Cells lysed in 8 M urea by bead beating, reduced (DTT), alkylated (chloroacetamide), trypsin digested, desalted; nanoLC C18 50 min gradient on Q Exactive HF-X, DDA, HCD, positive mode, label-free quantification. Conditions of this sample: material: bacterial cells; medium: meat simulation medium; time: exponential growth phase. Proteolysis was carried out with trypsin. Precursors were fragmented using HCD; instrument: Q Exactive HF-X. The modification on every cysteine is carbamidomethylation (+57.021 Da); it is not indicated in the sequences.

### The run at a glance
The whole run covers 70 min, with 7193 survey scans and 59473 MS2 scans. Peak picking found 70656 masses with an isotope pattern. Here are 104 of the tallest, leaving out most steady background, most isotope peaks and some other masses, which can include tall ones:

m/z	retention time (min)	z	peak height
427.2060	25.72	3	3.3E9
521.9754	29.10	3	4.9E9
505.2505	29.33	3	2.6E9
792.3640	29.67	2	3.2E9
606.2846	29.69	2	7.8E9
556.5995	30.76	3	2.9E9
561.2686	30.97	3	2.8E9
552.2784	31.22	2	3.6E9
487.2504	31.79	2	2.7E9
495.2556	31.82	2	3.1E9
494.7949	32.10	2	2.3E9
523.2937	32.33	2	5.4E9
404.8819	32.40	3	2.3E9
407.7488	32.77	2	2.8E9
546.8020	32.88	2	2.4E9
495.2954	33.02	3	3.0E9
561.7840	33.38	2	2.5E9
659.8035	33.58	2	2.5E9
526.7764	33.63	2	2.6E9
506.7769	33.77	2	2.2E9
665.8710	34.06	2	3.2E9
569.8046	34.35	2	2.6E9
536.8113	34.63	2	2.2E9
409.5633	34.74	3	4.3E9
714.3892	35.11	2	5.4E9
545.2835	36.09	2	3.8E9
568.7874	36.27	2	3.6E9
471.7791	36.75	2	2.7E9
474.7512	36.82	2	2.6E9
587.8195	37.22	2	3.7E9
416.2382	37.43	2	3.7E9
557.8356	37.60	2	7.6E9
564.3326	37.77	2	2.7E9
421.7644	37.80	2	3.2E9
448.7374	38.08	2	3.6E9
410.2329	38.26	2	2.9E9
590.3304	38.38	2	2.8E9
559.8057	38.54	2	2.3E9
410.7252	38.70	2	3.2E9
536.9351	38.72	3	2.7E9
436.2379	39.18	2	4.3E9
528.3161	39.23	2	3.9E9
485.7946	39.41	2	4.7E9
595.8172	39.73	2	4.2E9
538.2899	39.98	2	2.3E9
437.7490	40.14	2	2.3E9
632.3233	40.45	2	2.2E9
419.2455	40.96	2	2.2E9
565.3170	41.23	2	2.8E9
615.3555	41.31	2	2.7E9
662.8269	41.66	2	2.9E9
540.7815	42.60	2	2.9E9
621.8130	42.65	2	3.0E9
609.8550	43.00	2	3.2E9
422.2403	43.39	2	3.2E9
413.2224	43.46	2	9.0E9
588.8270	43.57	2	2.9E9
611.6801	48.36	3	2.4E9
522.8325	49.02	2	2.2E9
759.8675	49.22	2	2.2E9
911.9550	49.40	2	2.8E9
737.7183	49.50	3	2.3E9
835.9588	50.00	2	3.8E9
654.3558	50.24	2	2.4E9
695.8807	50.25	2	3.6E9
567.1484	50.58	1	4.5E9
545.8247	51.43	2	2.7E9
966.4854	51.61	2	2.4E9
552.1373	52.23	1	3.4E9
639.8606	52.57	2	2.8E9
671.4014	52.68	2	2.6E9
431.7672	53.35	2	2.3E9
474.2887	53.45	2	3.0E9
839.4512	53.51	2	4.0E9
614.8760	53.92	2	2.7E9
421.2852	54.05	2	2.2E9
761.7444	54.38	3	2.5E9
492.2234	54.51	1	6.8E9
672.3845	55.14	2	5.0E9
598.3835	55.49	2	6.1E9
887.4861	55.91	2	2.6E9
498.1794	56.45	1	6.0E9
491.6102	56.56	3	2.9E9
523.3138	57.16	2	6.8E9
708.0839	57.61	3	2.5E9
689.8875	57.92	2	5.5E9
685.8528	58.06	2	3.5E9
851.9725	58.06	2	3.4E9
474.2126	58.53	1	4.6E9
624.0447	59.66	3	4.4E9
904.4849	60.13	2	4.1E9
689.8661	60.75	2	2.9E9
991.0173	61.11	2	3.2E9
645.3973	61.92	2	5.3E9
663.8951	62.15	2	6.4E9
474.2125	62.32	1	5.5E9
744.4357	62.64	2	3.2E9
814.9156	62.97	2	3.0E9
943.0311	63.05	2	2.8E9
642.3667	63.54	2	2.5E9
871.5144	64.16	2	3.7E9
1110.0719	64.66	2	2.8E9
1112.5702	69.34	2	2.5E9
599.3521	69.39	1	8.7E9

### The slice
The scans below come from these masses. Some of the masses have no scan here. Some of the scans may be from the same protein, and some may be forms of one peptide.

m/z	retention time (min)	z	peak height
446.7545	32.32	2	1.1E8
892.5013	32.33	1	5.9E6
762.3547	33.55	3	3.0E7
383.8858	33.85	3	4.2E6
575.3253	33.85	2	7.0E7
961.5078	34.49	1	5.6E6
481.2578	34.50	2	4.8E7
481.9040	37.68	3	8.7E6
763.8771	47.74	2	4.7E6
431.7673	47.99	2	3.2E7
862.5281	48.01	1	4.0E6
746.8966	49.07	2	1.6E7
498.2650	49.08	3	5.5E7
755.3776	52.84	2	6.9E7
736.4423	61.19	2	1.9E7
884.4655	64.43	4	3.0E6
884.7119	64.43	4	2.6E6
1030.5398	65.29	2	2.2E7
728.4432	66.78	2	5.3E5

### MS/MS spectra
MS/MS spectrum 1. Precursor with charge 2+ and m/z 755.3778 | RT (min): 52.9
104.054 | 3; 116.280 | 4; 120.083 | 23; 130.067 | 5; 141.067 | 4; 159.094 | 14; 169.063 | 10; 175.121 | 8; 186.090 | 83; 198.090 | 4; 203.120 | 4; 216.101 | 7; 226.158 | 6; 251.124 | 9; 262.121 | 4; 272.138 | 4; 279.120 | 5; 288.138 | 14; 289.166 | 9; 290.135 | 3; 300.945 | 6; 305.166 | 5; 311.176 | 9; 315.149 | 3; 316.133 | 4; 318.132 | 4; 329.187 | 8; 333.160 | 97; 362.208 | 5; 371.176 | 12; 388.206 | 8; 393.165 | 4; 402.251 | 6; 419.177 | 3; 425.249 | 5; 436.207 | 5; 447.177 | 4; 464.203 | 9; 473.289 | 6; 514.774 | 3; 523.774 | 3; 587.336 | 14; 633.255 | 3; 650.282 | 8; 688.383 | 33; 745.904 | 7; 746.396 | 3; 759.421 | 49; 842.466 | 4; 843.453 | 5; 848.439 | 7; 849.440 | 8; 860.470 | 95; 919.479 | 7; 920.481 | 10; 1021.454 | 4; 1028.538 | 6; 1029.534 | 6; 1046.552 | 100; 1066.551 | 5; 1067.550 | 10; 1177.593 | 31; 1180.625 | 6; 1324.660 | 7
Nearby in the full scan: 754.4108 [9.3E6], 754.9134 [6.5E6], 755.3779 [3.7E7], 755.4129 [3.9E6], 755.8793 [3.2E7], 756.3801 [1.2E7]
Ranking:
1. ANFMWTATNALNR (99%)
From: NADH-dependent alcohol dehydrogenase (CKN69_13090, A0A2R8A2I1)
Explained peaks:
1046.552	y9
333.160	b3
860.470	y8
186.090	b2
759.421	y7
688.383	y6
1177.593	y10
120.083	Imm-F
587.336	y5
288.138	int(WT)
159.094	Imm-W
169.063	b2-NH3
251.124	int(FM-CO)
289.166	y2
464.203	b4
175.121	y1
650.282	b5
216.101	int(TN)
1324.660	y11
402.251	y3
1029.534	y9-NH3
473.289	y4
1028.538	y9-H2O
305.166	a3
279.120	int(FM)
436.207	a4
198.090	int(TN-H2O)
393.165	int(NFM)
842.466	y8-H2O
318.132	int(MW)
262.121	int(NF)
447.177	b4-NH3
316.133	b3-NH3
272.138	y2-NH3
633.255	b5-NH3
315.149	b3-H2O
104.054	Imm-M
419.177	int(MWT)
514.774	y9-H2O²⁺
290.135	int(MW-CO)
523.774	y9²⁺

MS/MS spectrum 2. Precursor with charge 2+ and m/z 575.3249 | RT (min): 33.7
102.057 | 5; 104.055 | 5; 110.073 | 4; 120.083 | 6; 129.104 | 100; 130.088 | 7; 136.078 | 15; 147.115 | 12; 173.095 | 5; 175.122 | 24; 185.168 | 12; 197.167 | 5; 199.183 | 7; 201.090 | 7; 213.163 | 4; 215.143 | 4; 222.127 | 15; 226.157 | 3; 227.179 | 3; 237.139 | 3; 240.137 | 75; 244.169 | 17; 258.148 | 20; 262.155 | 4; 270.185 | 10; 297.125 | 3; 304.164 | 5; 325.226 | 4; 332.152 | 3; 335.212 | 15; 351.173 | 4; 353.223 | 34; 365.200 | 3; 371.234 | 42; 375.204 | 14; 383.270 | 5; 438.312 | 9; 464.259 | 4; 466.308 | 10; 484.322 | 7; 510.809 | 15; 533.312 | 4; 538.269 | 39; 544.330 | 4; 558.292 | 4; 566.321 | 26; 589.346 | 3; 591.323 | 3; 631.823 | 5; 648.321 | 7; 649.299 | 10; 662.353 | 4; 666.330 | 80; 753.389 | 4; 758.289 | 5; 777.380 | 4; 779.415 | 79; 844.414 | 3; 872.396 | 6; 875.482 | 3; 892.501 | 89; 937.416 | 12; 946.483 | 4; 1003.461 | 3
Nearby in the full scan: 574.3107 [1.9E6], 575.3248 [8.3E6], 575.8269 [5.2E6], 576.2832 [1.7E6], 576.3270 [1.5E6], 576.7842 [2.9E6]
Ranking:
1. EKLIQYAER (99%)
From: NADH-dependent alcohol dehydrogenase (CKN69_13090, A0A2R8A2I1)
Explained peaks:
892.501	y7
666.330	y5
779.415	y6
240.137	b2-H2O
371.234	b3
538.269	y4
353.223	b3-H2O
566.321	p-H2O²⁺
175.122	y1
258.148	b2
136.078	Imm-Y
375.204	y3
466.308	b4-H2O
649.299	y5-NH3
484.322	b4
199.183	int(LI-CO)
648.321	y5-H2O
201.090	int(AE)
304.164	y2
102.057	a1
173.095	int(AE-CO)
875.482	y7-NH3
227.179	int(LI)

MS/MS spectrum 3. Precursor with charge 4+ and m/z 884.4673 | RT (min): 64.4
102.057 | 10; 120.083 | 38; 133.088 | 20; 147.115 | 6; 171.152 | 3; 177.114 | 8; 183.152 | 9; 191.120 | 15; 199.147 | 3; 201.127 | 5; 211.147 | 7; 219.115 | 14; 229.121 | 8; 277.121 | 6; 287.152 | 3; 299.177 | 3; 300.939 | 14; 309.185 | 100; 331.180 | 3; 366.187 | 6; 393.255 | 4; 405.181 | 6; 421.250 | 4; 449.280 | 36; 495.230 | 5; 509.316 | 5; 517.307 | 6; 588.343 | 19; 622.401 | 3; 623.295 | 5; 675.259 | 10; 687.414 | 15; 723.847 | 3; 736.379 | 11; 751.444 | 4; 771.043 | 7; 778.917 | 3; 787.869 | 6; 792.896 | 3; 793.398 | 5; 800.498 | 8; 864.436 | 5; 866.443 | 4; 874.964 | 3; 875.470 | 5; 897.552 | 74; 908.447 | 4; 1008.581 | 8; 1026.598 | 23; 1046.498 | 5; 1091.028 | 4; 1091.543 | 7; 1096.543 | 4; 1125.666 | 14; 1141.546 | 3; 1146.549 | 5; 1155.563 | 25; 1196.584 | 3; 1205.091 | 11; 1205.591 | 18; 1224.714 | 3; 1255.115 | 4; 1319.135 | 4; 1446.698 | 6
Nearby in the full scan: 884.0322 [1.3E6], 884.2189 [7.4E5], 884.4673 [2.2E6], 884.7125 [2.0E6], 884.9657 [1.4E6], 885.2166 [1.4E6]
Ranking:
1. AFFEQLGAPTHFKEYDLGEEVVEPLVAQLEK isolated at M+1 (99%)
From: NADH-dependent alcohol dehydrogenase (CKN69_13090, A0A2R8A2I1)
Explained peaks:
897.552	y8
120.083	Imm-F
449.280	y8²⁺
1155.563	b20²⁺
1026.598	y9
588.343	y5
1205.591	b21²⁺ iso1
687.414	y6
191.120	a2
1125.666	y10
219.115	b2
736.379	b6
1205.091	b21²⁺
102.057	Imm-E
183.152	int(PL-CO)
229.121	int(DL)
1008.581	y9-H2O
800.498	y7
211.147	int(PL)
517.307	y4
366.187	b3
147.115	y1
405.181	int(FEQ)
277.121	int(FE)
864.436	b8
793.398	b7
201.127	int(DL-CO)
623.295	b5
495.230	b4
1146.549	b20-H2O²⁺
875.470	y16-H2O²⁺
509.316	int(PLVAQ)
1319.135	b23²⁺
1091.028	b19²⁺
199.147	int(VV)
1196.584	b21-NH3²⁺
622.401	int(PLVAQL)
171.152	int(VV-CO)
299.177	int(QLG)

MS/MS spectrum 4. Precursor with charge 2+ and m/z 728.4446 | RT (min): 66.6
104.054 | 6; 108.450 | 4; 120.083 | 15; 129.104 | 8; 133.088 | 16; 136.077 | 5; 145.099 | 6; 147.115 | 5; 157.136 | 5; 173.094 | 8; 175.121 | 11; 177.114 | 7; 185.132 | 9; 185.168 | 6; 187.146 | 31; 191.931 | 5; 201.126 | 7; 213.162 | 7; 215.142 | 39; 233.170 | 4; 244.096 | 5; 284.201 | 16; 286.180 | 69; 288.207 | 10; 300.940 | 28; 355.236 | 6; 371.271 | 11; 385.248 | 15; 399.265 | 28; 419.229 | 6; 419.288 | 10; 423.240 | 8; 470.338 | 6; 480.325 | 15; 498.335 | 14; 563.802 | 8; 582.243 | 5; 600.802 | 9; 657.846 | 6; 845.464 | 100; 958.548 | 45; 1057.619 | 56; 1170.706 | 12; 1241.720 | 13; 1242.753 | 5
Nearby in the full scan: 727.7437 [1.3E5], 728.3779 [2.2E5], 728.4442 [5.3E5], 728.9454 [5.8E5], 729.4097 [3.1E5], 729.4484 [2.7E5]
Ranking:
1. TLAIVLPSLMEIR (99%)
From: NADH-dependent alcohol dehydrogenase (CKN69_13090, A0A2R8A2I1)
Explained peaks:
845.464	y7
286.180	b3
1057.619	y9
958.548	y8
215.142	b2
187.146	a2
399.265	b4
284.201	int(AIV)
480.325	b5-H2O
498.335	b5
1170.706	y10
371.271	a4
175.121	y1
288.207	y2
185.132	int(LA)
423.240	y7²⁺
213.162	int(IV)
201.126	int(SL)
185.168	int(IV-CO)
104.054	Imm-M
470.338	a5
157.136	int(LA-CO)

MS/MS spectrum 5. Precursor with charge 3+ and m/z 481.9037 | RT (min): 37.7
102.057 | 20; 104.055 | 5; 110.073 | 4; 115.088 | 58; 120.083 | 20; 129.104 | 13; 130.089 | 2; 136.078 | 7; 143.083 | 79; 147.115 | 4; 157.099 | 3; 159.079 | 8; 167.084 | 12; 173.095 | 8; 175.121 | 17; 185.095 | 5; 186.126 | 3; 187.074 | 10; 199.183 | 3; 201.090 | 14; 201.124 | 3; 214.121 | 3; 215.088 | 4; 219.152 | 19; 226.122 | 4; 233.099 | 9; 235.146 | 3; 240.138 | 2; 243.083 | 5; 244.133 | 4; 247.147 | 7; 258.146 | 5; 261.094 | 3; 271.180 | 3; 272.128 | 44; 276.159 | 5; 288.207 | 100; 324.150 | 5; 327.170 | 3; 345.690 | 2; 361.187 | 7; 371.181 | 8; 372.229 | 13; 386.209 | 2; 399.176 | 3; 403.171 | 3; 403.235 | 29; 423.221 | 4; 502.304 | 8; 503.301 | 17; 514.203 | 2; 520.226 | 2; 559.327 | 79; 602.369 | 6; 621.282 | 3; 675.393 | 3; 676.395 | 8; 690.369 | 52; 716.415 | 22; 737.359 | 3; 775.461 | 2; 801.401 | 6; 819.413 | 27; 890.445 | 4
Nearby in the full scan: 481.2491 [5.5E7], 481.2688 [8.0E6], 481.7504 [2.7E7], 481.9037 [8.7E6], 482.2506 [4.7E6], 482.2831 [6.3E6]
Ranking:
1. VWHITDATEDEK (90%)
From: NADH-dependent alcohol dehydrogenase (CKN69_13090, A0A2R8A2I1)
Explained peaks:
102.057	Imm-E
129.104	y1-H2O
258.146	y2-H2O
276.159	y2
147.115	y1
423.221	b3
110.073	Imm-H
621.282	y5
130.089	y1-NH3
Another precursor seems to contribute: AAEMGVDIR, charge 2, m/z 481.25; its peaks: b2 143.083, y1 175.121, b3 272.128, y2 288.207, b4 403.171, y3 403.235, y4 502.304, y5 559.327, y6 690.369, y7 819.413

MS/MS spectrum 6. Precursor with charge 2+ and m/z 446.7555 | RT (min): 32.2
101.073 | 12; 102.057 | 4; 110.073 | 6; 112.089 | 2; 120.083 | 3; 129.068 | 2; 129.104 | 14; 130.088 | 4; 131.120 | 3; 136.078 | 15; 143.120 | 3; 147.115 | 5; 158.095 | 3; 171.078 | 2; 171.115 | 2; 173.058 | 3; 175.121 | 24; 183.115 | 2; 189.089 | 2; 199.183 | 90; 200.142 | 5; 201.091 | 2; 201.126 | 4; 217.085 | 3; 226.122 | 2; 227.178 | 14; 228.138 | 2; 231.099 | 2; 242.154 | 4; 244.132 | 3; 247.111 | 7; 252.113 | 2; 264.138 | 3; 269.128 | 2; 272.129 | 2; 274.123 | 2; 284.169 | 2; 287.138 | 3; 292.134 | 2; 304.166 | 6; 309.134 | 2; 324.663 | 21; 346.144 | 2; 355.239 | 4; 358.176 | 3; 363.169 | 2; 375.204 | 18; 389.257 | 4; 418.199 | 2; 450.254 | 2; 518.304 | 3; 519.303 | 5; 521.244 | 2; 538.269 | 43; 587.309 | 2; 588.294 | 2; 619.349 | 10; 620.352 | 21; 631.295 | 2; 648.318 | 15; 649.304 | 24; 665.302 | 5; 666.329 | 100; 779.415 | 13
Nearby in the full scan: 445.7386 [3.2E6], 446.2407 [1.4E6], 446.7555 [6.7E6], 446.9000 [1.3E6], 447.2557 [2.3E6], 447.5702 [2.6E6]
Compared with scan 2, this peptide measures about 257.14 Da lighter. Shared peaks include scan 2's y1, y2, y3, y4, y5 and y6. Shifted by that mass: scan 2's b4 to 227.178 (b2 here).
Ranking:
1. LIQYAER (99%)
From: NADH-dependent alcohol dehydrogenase (CKN69_13090, A0A2R8A2I1)
Explained peaks:
666.329	y5
199.183	a2
538.269	y4
175.121	y1
649.304	y5-NH3
324.663	y5-H2O²⁺
375.204	y3
648.318	y5-H2O
136.078	Imm-Y
227.178	b2
779.415	y6
101.073	Imm-Q
304.166	y2
242.154	int(IQ)
355.239	b3
102.057	Imm-E
518.304	b4
358.176	y3-NH3
287.138	y2-NH3
158.095	y1-NH3
264.138	int(QY-CO)
521.244	y4-NH3
201.091	int(AE)
292.134	int(QY)
363.169	int(QYA)
112.089	Imm-R-NH3

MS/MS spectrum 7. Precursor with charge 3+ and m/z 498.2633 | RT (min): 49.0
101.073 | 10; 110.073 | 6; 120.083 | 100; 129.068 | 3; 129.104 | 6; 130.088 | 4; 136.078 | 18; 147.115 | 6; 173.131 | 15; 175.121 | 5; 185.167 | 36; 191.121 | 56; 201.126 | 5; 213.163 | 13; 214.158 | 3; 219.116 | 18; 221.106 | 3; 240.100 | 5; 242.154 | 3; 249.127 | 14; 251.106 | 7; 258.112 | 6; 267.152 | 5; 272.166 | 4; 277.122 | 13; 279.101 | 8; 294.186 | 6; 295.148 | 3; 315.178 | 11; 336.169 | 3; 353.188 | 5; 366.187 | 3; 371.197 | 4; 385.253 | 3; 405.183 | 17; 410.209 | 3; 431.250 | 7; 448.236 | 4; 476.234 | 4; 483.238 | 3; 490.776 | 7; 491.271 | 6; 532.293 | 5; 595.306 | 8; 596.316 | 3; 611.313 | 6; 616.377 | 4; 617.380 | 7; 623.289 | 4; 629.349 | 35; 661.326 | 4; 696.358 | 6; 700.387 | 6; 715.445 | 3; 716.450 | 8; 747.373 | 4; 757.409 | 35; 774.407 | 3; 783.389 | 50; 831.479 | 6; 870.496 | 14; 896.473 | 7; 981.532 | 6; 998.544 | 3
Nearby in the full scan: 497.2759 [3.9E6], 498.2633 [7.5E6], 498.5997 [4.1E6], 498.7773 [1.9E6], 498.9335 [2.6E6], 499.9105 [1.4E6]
Ranking:
1. AFFEQLGAPTHFK (99%)
From: NADH-dependent alcohol dehydrogenase (CKN69_13090, A0A2R8A2I1)
Explained peaks:
120.083	Imm-F
191.121	a2
629.349	y5
757.409	y7
219.116	b2
405.183	int(FEQ)
870.496	y8
249.127	int(FE-CO)
277.122	int(FE)
315.178	y5²⁺
101.073	Imm-Q
490.776	y9-H2O²⁺
431.250	y3
700.387	y6
110.073	Imm-H
981.532	y9-NH3
147.115	y1
129.104	y1-H2O
491.271	y9-NH3²⁺
258.112	int(EQ)
294.186	y2
532.293	y4
240.100	int(EQ-H2O)
353.188	int(EQL-H2O)
267.152	int(FF-CO)
371.197	int(EQL)
623.289	b5
130.088	y1-NH3
366.187	b3
336.169	int(PTH)
129.068	int(GA)
214.158	int(QL-CO)
483.238	int(PTHF)
242.154	int(QL)
295.148	int(FF)

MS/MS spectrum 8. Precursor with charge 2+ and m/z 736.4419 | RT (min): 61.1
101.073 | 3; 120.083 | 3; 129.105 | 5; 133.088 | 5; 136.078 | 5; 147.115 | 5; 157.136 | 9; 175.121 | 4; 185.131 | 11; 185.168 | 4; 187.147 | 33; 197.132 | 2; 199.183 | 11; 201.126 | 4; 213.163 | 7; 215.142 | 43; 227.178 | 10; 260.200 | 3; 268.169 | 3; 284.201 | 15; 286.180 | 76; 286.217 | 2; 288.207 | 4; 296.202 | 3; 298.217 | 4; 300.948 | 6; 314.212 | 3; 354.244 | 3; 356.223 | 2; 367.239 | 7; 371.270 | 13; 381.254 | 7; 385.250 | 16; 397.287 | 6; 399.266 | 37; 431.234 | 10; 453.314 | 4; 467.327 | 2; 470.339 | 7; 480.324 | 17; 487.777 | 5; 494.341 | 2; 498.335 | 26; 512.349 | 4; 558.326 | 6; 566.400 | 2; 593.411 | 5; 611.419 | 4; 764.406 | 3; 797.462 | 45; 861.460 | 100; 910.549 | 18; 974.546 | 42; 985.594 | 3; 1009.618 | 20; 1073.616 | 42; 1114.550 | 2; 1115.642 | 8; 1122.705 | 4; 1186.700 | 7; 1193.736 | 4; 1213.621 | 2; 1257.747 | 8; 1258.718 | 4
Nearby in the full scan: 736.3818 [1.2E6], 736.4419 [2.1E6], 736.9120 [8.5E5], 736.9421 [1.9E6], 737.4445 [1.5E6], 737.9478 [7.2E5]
Compared with scan 4, the neutral mass is about 15.99 Da heavier. Shared peaks include that scan's b2, b3, b4, b5, y1 and y2. Moved by the same mass, divided by the ion's charge: that scan's y7 to 861.460, y7²⁺ to 431.234, y8 to 974.546, y9 to 1073.616, y10 to 1186.700.
Ranking:
1. TLAIVLPSLM(ox)EIR (99%)
From: NADH-dependent alcohol dehydrogenase (CKN69_13090, A0A2R8A2I1)
Explained peaks:
861.460	y7
286.180	b3
797.462	y7-CH4SO
215.142	b2
1073.616	y9
974.546	y8
399.266	b4
187.147	a2
498.335	b5
1009.618	y9-CH4SO
910.549	y8-CH4SO
480.324	b5-H2O
284.201	int(AIV)
371.270	a4
185.131	int(LA)
431.234	y7²⁺
157.136	int(LA-CO)
1257.747	y11
1186.700	y10
470.339	a5
381.254	b4-H2O
213.163	int(IV)
397.287	int(LAIV)
593.411	b6-H2O
487.777	y8²⁺
288.207	y2
1122.705	y10-CH4SO
175.121	y1
298.217	int(LAI)
611.419	b6
201.126	int(SL)
185.168	int(IV-CO)
1193.736	y11-CH4SO
764.406	y6
268.169	b3-H2O
197.132	b2-H2O

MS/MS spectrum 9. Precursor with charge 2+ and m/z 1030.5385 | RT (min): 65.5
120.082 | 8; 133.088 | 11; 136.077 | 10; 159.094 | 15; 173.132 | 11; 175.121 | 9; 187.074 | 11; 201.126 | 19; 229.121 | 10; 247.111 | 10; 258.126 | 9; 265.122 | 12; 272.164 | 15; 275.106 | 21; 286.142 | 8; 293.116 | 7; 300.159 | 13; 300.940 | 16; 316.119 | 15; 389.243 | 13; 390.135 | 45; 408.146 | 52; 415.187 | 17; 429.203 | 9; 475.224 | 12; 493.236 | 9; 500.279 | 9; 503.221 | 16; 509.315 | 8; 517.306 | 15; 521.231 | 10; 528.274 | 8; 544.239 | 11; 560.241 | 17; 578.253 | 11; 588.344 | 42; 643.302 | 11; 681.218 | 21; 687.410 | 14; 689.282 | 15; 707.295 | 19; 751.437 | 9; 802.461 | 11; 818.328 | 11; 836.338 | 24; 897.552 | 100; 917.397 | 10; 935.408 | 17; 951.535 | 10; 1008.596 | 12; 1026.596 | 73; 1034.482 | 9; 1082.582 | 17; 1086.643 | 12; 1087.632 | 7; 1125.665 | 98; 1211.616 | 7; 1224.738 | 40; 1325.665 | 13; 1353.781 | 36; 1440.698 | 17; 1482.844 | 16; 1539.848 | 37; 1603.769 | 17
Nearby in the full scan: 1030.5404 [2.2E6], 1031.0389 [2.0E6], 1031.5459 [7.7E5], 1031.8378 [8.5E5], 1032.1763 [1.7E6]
Ranking:
1. EYDLGEEVVEPLVAQLEK (99%)
From: NADH-dependent alcohol dehydrogenase (CKN69_13090, A0A2R8A2I1)
Explained peaks:
897.552	y8
1125.665	y10
1026.596	y9
408.146	b3
390.135	b3-H2O
588.344	y5
1224.738	y11
1539.848	y14
1353.781	y12
836.338	b7
275.106	b2-H2O
707.295	b6
560.241	b5-H2O
935.408	b8
415.187	int(DLGE)
503.221	b4-H2O
689.282	b6-H2O
517.306	y4
316.119	int(GEE)
687.410	y6
389.243	y3
300.159	int(LGE)
265.122	a2
818.328	b7-H2O
578.253	b5
187.074	int(GE)
521.231	b4
917.397	b8-H2O
136.077	Imm-Y
229.121	int(DL)
1034.482	b9
493.236	a4
500.279	y4-NH3
429.203	int(LGEE)
286.142	int(DLG)
509.315	int(PLVAQ)
293.116	b2
Another precursor seems to contribute: TVAWYDNEMSYTAQLIR, charge 2, m/z 1031.00; its peaks: y1 175.121, b2 201.126, b3 272.164, y8 951.535, y9 1082.582, y11 1325.665, y12 1440.698, y13 1603.769

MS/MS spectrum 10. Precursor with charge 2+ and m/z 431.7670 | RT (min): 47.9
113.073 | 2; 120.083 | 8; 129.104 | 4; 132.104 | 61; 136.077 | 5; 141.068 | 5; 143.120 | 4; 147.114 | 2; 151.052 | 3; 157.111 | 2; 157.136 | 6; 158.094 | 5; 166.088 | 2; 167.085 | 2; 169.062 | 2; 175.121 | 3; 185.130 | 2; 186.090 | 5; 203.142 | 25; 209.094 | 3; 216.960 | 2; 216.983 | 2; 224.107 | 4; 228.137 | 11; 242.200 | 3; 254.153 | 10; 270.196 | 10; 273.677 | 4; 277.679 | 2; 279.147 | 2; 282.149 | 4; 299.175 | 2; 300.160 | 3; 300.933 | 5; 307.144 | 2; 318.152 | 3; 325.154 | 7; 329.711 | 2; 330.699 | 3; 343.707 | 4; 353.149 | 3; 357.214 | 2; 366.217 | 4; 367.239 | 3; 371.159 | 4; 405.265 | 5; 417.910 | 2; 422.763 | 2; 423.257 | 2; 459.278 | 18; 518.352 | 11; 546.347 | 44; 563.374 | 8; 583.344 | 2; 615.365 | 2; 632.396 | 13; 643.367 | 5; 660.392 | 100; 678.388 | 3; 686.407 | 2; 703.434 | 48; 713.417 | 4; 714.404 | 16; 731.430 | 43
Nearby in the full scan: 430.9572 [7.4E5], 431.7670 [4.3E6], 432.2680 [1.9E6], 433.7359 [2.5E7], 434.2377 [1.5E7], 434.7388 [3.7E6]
Ranking:
1. RIYLNAL (90%)
From: NADH-dependent alcohol dehydrogenase (CKN69_13090, A0A2R8A2I1)
Explained peaks:
660.392	b5
132.104	y1
703.434	a6
546.347	b4
731.430	b6
203.142	y2
714.404	b6-NH3
632.396	a5
518.352	a4
228.137	int(LN)
270.196	b2
643.367	b5-NH3
405.265	a3
158.094	int(NA-CO)
186.090	int(NA)
136.077	Imm-Y
273.677	b4²⁺
366.217	b6²⁺
713.417	b6-H2O
330.699	b5²⁺
300.160	y3-NH3
242.200	a2
423.257	p-NH3²⁺
357.214	b6-H2O²⁺
299.175	y3-H2O
185.130	y2-H2O
422.763	p-H2O²⁺

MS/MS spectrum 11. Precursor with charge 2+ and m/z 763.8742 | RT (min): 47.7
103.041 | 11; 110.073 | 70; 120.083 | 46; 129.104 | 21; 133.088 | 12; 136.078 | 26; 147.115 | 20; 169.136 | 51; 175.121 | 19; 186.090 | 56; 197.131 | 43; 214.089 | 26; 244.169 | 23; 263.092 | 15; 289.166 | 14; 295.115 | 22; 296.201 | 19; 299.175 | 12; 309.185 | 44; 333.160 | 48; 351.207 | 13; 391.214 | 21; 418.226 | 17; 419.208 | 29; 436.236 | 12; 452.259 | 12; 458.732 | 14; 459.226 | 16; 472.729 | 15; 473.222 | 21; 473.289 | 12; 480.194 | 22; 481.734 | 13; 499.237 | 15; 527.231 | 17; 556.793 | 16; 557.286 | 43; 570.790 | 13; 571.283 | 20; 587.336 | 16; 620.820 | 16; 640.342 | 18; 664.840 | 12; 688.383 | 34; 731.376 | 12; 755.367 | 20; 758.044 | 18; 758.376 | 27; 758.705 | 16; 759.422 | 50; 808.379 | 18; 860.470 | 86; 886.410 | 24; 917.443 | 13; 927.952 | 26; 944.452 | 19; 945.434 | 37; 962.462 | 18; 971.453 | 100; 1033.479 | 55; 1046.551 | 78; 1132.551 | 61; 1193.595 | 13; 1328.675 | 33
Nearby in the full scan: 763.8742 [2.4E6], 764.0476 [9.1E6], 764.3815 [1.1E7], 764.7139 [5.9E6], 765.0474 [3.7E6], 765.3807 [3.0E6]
Ranking:
1. ANFM(ox)WTATNALNR isolated at M+1 (99%)
From: NADH-dependent alcohol dehydrogenase (CKN69_13090, A0A2R8A2I1)
Explained peaks:
860.470	y8
1046.551	y9
186.090	b2
759.422	y7
333.160	b3
120.083	Imm-F
688.383	y6
480.194	b4
175.121	y1
587.336	y5
289.166	y2
1193.595	y10
473.289	y4
731.376	p-CH4SO²⁺
299.175	int(NAL)

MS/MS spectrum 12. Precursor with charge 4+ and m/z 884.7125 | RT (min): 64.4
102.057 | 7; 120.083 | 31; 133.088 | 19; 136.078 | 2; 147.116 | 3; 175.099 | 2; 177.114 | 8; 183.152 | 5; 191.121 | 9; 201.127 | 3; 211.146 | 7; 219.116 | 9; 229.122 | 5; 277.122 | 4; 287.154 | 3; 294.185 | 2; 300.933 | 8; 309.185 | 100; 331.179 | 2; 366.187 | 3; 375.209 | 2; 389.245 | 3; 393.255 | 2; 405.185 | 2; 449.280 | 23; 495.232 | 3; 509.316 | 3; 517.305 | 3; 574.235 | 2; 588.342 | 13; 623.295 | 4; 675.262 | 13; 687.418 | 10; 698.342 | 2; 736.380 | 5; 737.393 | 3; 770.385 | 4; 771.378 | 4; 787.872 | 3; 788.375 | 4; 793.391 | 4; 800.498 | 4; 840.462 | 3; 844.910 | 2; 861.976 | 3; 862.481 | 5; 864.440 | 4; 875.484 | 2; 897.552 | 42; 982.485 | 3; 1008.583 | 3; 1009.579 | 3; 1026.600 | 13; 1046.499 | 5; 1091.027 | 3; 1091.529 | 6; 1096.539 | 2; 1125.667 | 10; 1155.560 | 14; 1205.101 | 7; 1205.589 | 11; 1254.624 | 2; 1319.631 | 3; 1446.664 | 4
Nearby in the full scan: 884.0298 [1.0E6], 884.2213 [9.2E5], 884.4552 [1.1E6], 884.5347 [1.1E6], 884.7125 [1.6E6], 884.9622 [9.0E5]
Ranking:
1. AFFEQLGAPTHFKEYDLGEEVVEPLVAQLEK isolated at M+2 (99%)
From: NADH-dependent alcohol dehydrogenase (CKN69_13090, A0A2R8A2I1)
Explained peaks:
897.552	y8
120.083	Imm-F
449.280	y8²⁺
1155.560	b20²⁺
588.342	y5
1026.600	y9
687.418	y6
1125.667	y10
191.121	a2
219.116	b2
102.057	Imm-E
211.146	int(PL)
1205.101	b21²⁺
1091.529	b19²⁺ iso1
736.380	b6
183.152	int(PL-CO)
229.122	int(DL)
864.440	b8
277.122	int(FE)
793.391	b7
623.295	b5
800.498	y7
201.127	int(DL-CO)
495.232	b4
517.305	y4
1009.579	y9-NH3
1008.583	y9-H2O
366.187	b3
389.245	y3
1091.027	b19²⁺
509.316	int(PLVAQ)
147.116	y1
875.484	y16-H2O²⁺
136.078	Imm-Y
405.185	int(FEQ)
1254.624	b22²⁺

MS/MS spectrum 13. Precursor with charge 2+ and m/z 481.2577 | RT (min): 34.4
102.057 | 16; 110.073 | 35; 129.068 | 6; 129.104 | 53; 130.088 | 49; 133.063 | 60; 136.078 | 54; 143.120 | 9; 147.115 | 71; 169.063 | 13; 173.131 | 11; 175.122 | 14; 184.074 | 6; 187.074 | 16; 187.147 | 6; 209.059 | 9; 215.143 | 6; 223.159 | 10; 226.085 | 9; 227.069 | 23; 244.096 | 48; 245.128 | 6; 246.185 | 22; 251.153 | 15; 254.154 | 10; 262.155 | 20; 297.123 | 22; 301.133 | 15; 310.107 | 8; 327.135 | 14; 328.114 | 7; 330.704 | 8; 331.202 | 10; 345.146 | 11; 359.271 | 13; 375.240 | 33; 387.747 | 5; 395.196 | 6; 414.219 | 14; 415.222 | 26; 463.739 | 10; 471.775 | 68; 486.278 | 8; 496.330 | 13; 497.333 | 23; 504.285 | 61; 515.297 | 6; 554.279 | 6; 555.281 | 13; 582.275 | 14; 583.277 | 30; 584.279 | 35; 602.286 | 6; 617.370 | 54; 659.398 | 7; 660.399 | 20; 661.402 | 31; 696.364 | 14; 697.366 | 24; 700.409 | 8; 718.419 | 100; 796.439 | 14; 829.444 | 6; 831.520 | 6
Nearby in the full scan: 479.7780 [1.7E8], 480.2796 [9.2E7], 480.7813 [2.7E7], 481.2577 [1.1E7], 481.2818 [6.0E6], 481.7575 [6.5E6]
Ranking:
1. DQTLEISR (99%)
From: NADH-dependent alcohol dehydrogenase (CKN69_13090, A0A2R8A2I1)
Explained peaks:
718.419	y6
504.285	y4
617.370	y5
244.096	b2
375.240	y3
227.069	b2-NH3
262.155	y2
102.057	Imm-E
327.135	b3-H2O
175.122	y1
345.146	b3
226.085	b2-H2O
700.409	y6-H2O
486.278	y4-H2O
328.114	b3-NH3
245.128	y2-NH3

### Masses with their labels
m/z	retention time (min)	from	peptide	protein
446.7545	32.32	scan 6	LIQYAER	NADH-dependent alcohol dehydrogenase (A0A2R8A2I1)
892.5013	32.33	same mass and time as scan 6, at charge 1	LIQYAER	NADH-dependent alcohol dehydrogenase (A0A2R8A2I1)
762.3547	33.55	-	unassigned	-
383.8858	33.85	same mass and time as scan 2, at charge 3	EKLIQYAER	NADH-dependent alcohol dehydrogenase (A0A2R8A2I1)
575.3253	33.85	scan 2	EKLIQYAER	NADH-dependent alcohol dehydrogenase (A0A2R8A2I1)
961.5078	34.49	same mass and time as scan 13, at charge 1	DQTLEISR	NADH-dependent alcohol dehydrogenase (A0A2R8A2I1)
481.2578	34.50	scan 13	DQTLEISR	NADH-dependent alcohol dehydrogenase (A0A2R8A2I1)
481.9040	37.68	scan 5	VWHITDATEDEK	NADH-dependent alcohol dehydrogenase (A0A2R8A2I1)
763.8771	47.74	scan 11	ANFM(ox)WTATNALNR isolated at M+1	NADH-dependent alcohol dehydrogenase (A0A2R8A2I1)
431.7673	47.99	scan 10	RIYLNAL	NADH-dependent alcohol dehydrogenase (A0A2R8A2I1)
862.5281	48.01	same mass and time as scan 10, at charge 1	RIYLNAL	NADH-dependent alcohol dehydrogenase (A0A2R8A2I1)
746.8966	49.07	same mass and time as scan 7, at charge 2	AFFEQLGAPTHFK	NADH-dependent alcohol dehydrogenase (A0A2R8A2I1)
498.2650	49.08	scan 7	AFFEQLGAPTHFK	NADH-dependent alcohol dehydrogenase (A0A2R8A2I1)
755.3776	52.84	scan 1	ANFMWTATNALNR	NADH-dependent alcohol dehydrogenase (A0A2R8A2I1)
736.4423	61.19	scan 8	TLAIVLPSLM(ox)EIR	NADH-dependent alcohol dehydrogenase (A0A2R8A2I1)
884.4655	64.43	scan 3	AFFEQLGAPTHFKEYDLGEEVVEPLVAQLEK isolated at M+1	NADH-dependent alcohol dehydrogenase (A0A2R8A2I1)
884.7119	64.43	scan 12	AFFEQLGAPTHFKEYDLGEEVVEPLVAQLEK isolated at M+2	NADH-dependent alcohol dehydrogenase (A0A2R8A2I1)
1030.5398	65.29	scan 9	EYDLGEEVVEPLVAQLEK	NADH-dependent alcohol dehydrogenase (A0A2R8A2I1)
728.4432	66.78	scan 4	TLAIVLPSLMEIR	NADH-dependent alcohol dehydrogenase (A0A2R8A2I1)

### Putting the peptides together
- Scans 1, 2, 3, 4, 5, 6, 7, 8, 9, 10, 11, 12 and 13: 10 peptides of NADH-dependent alcohol dehydrogenase (CKN69_13090, A0A2R8A2I1). These scans cover residues 248-260, 290-302, 308-328, 338-368 and 379-393 of its 393 residues.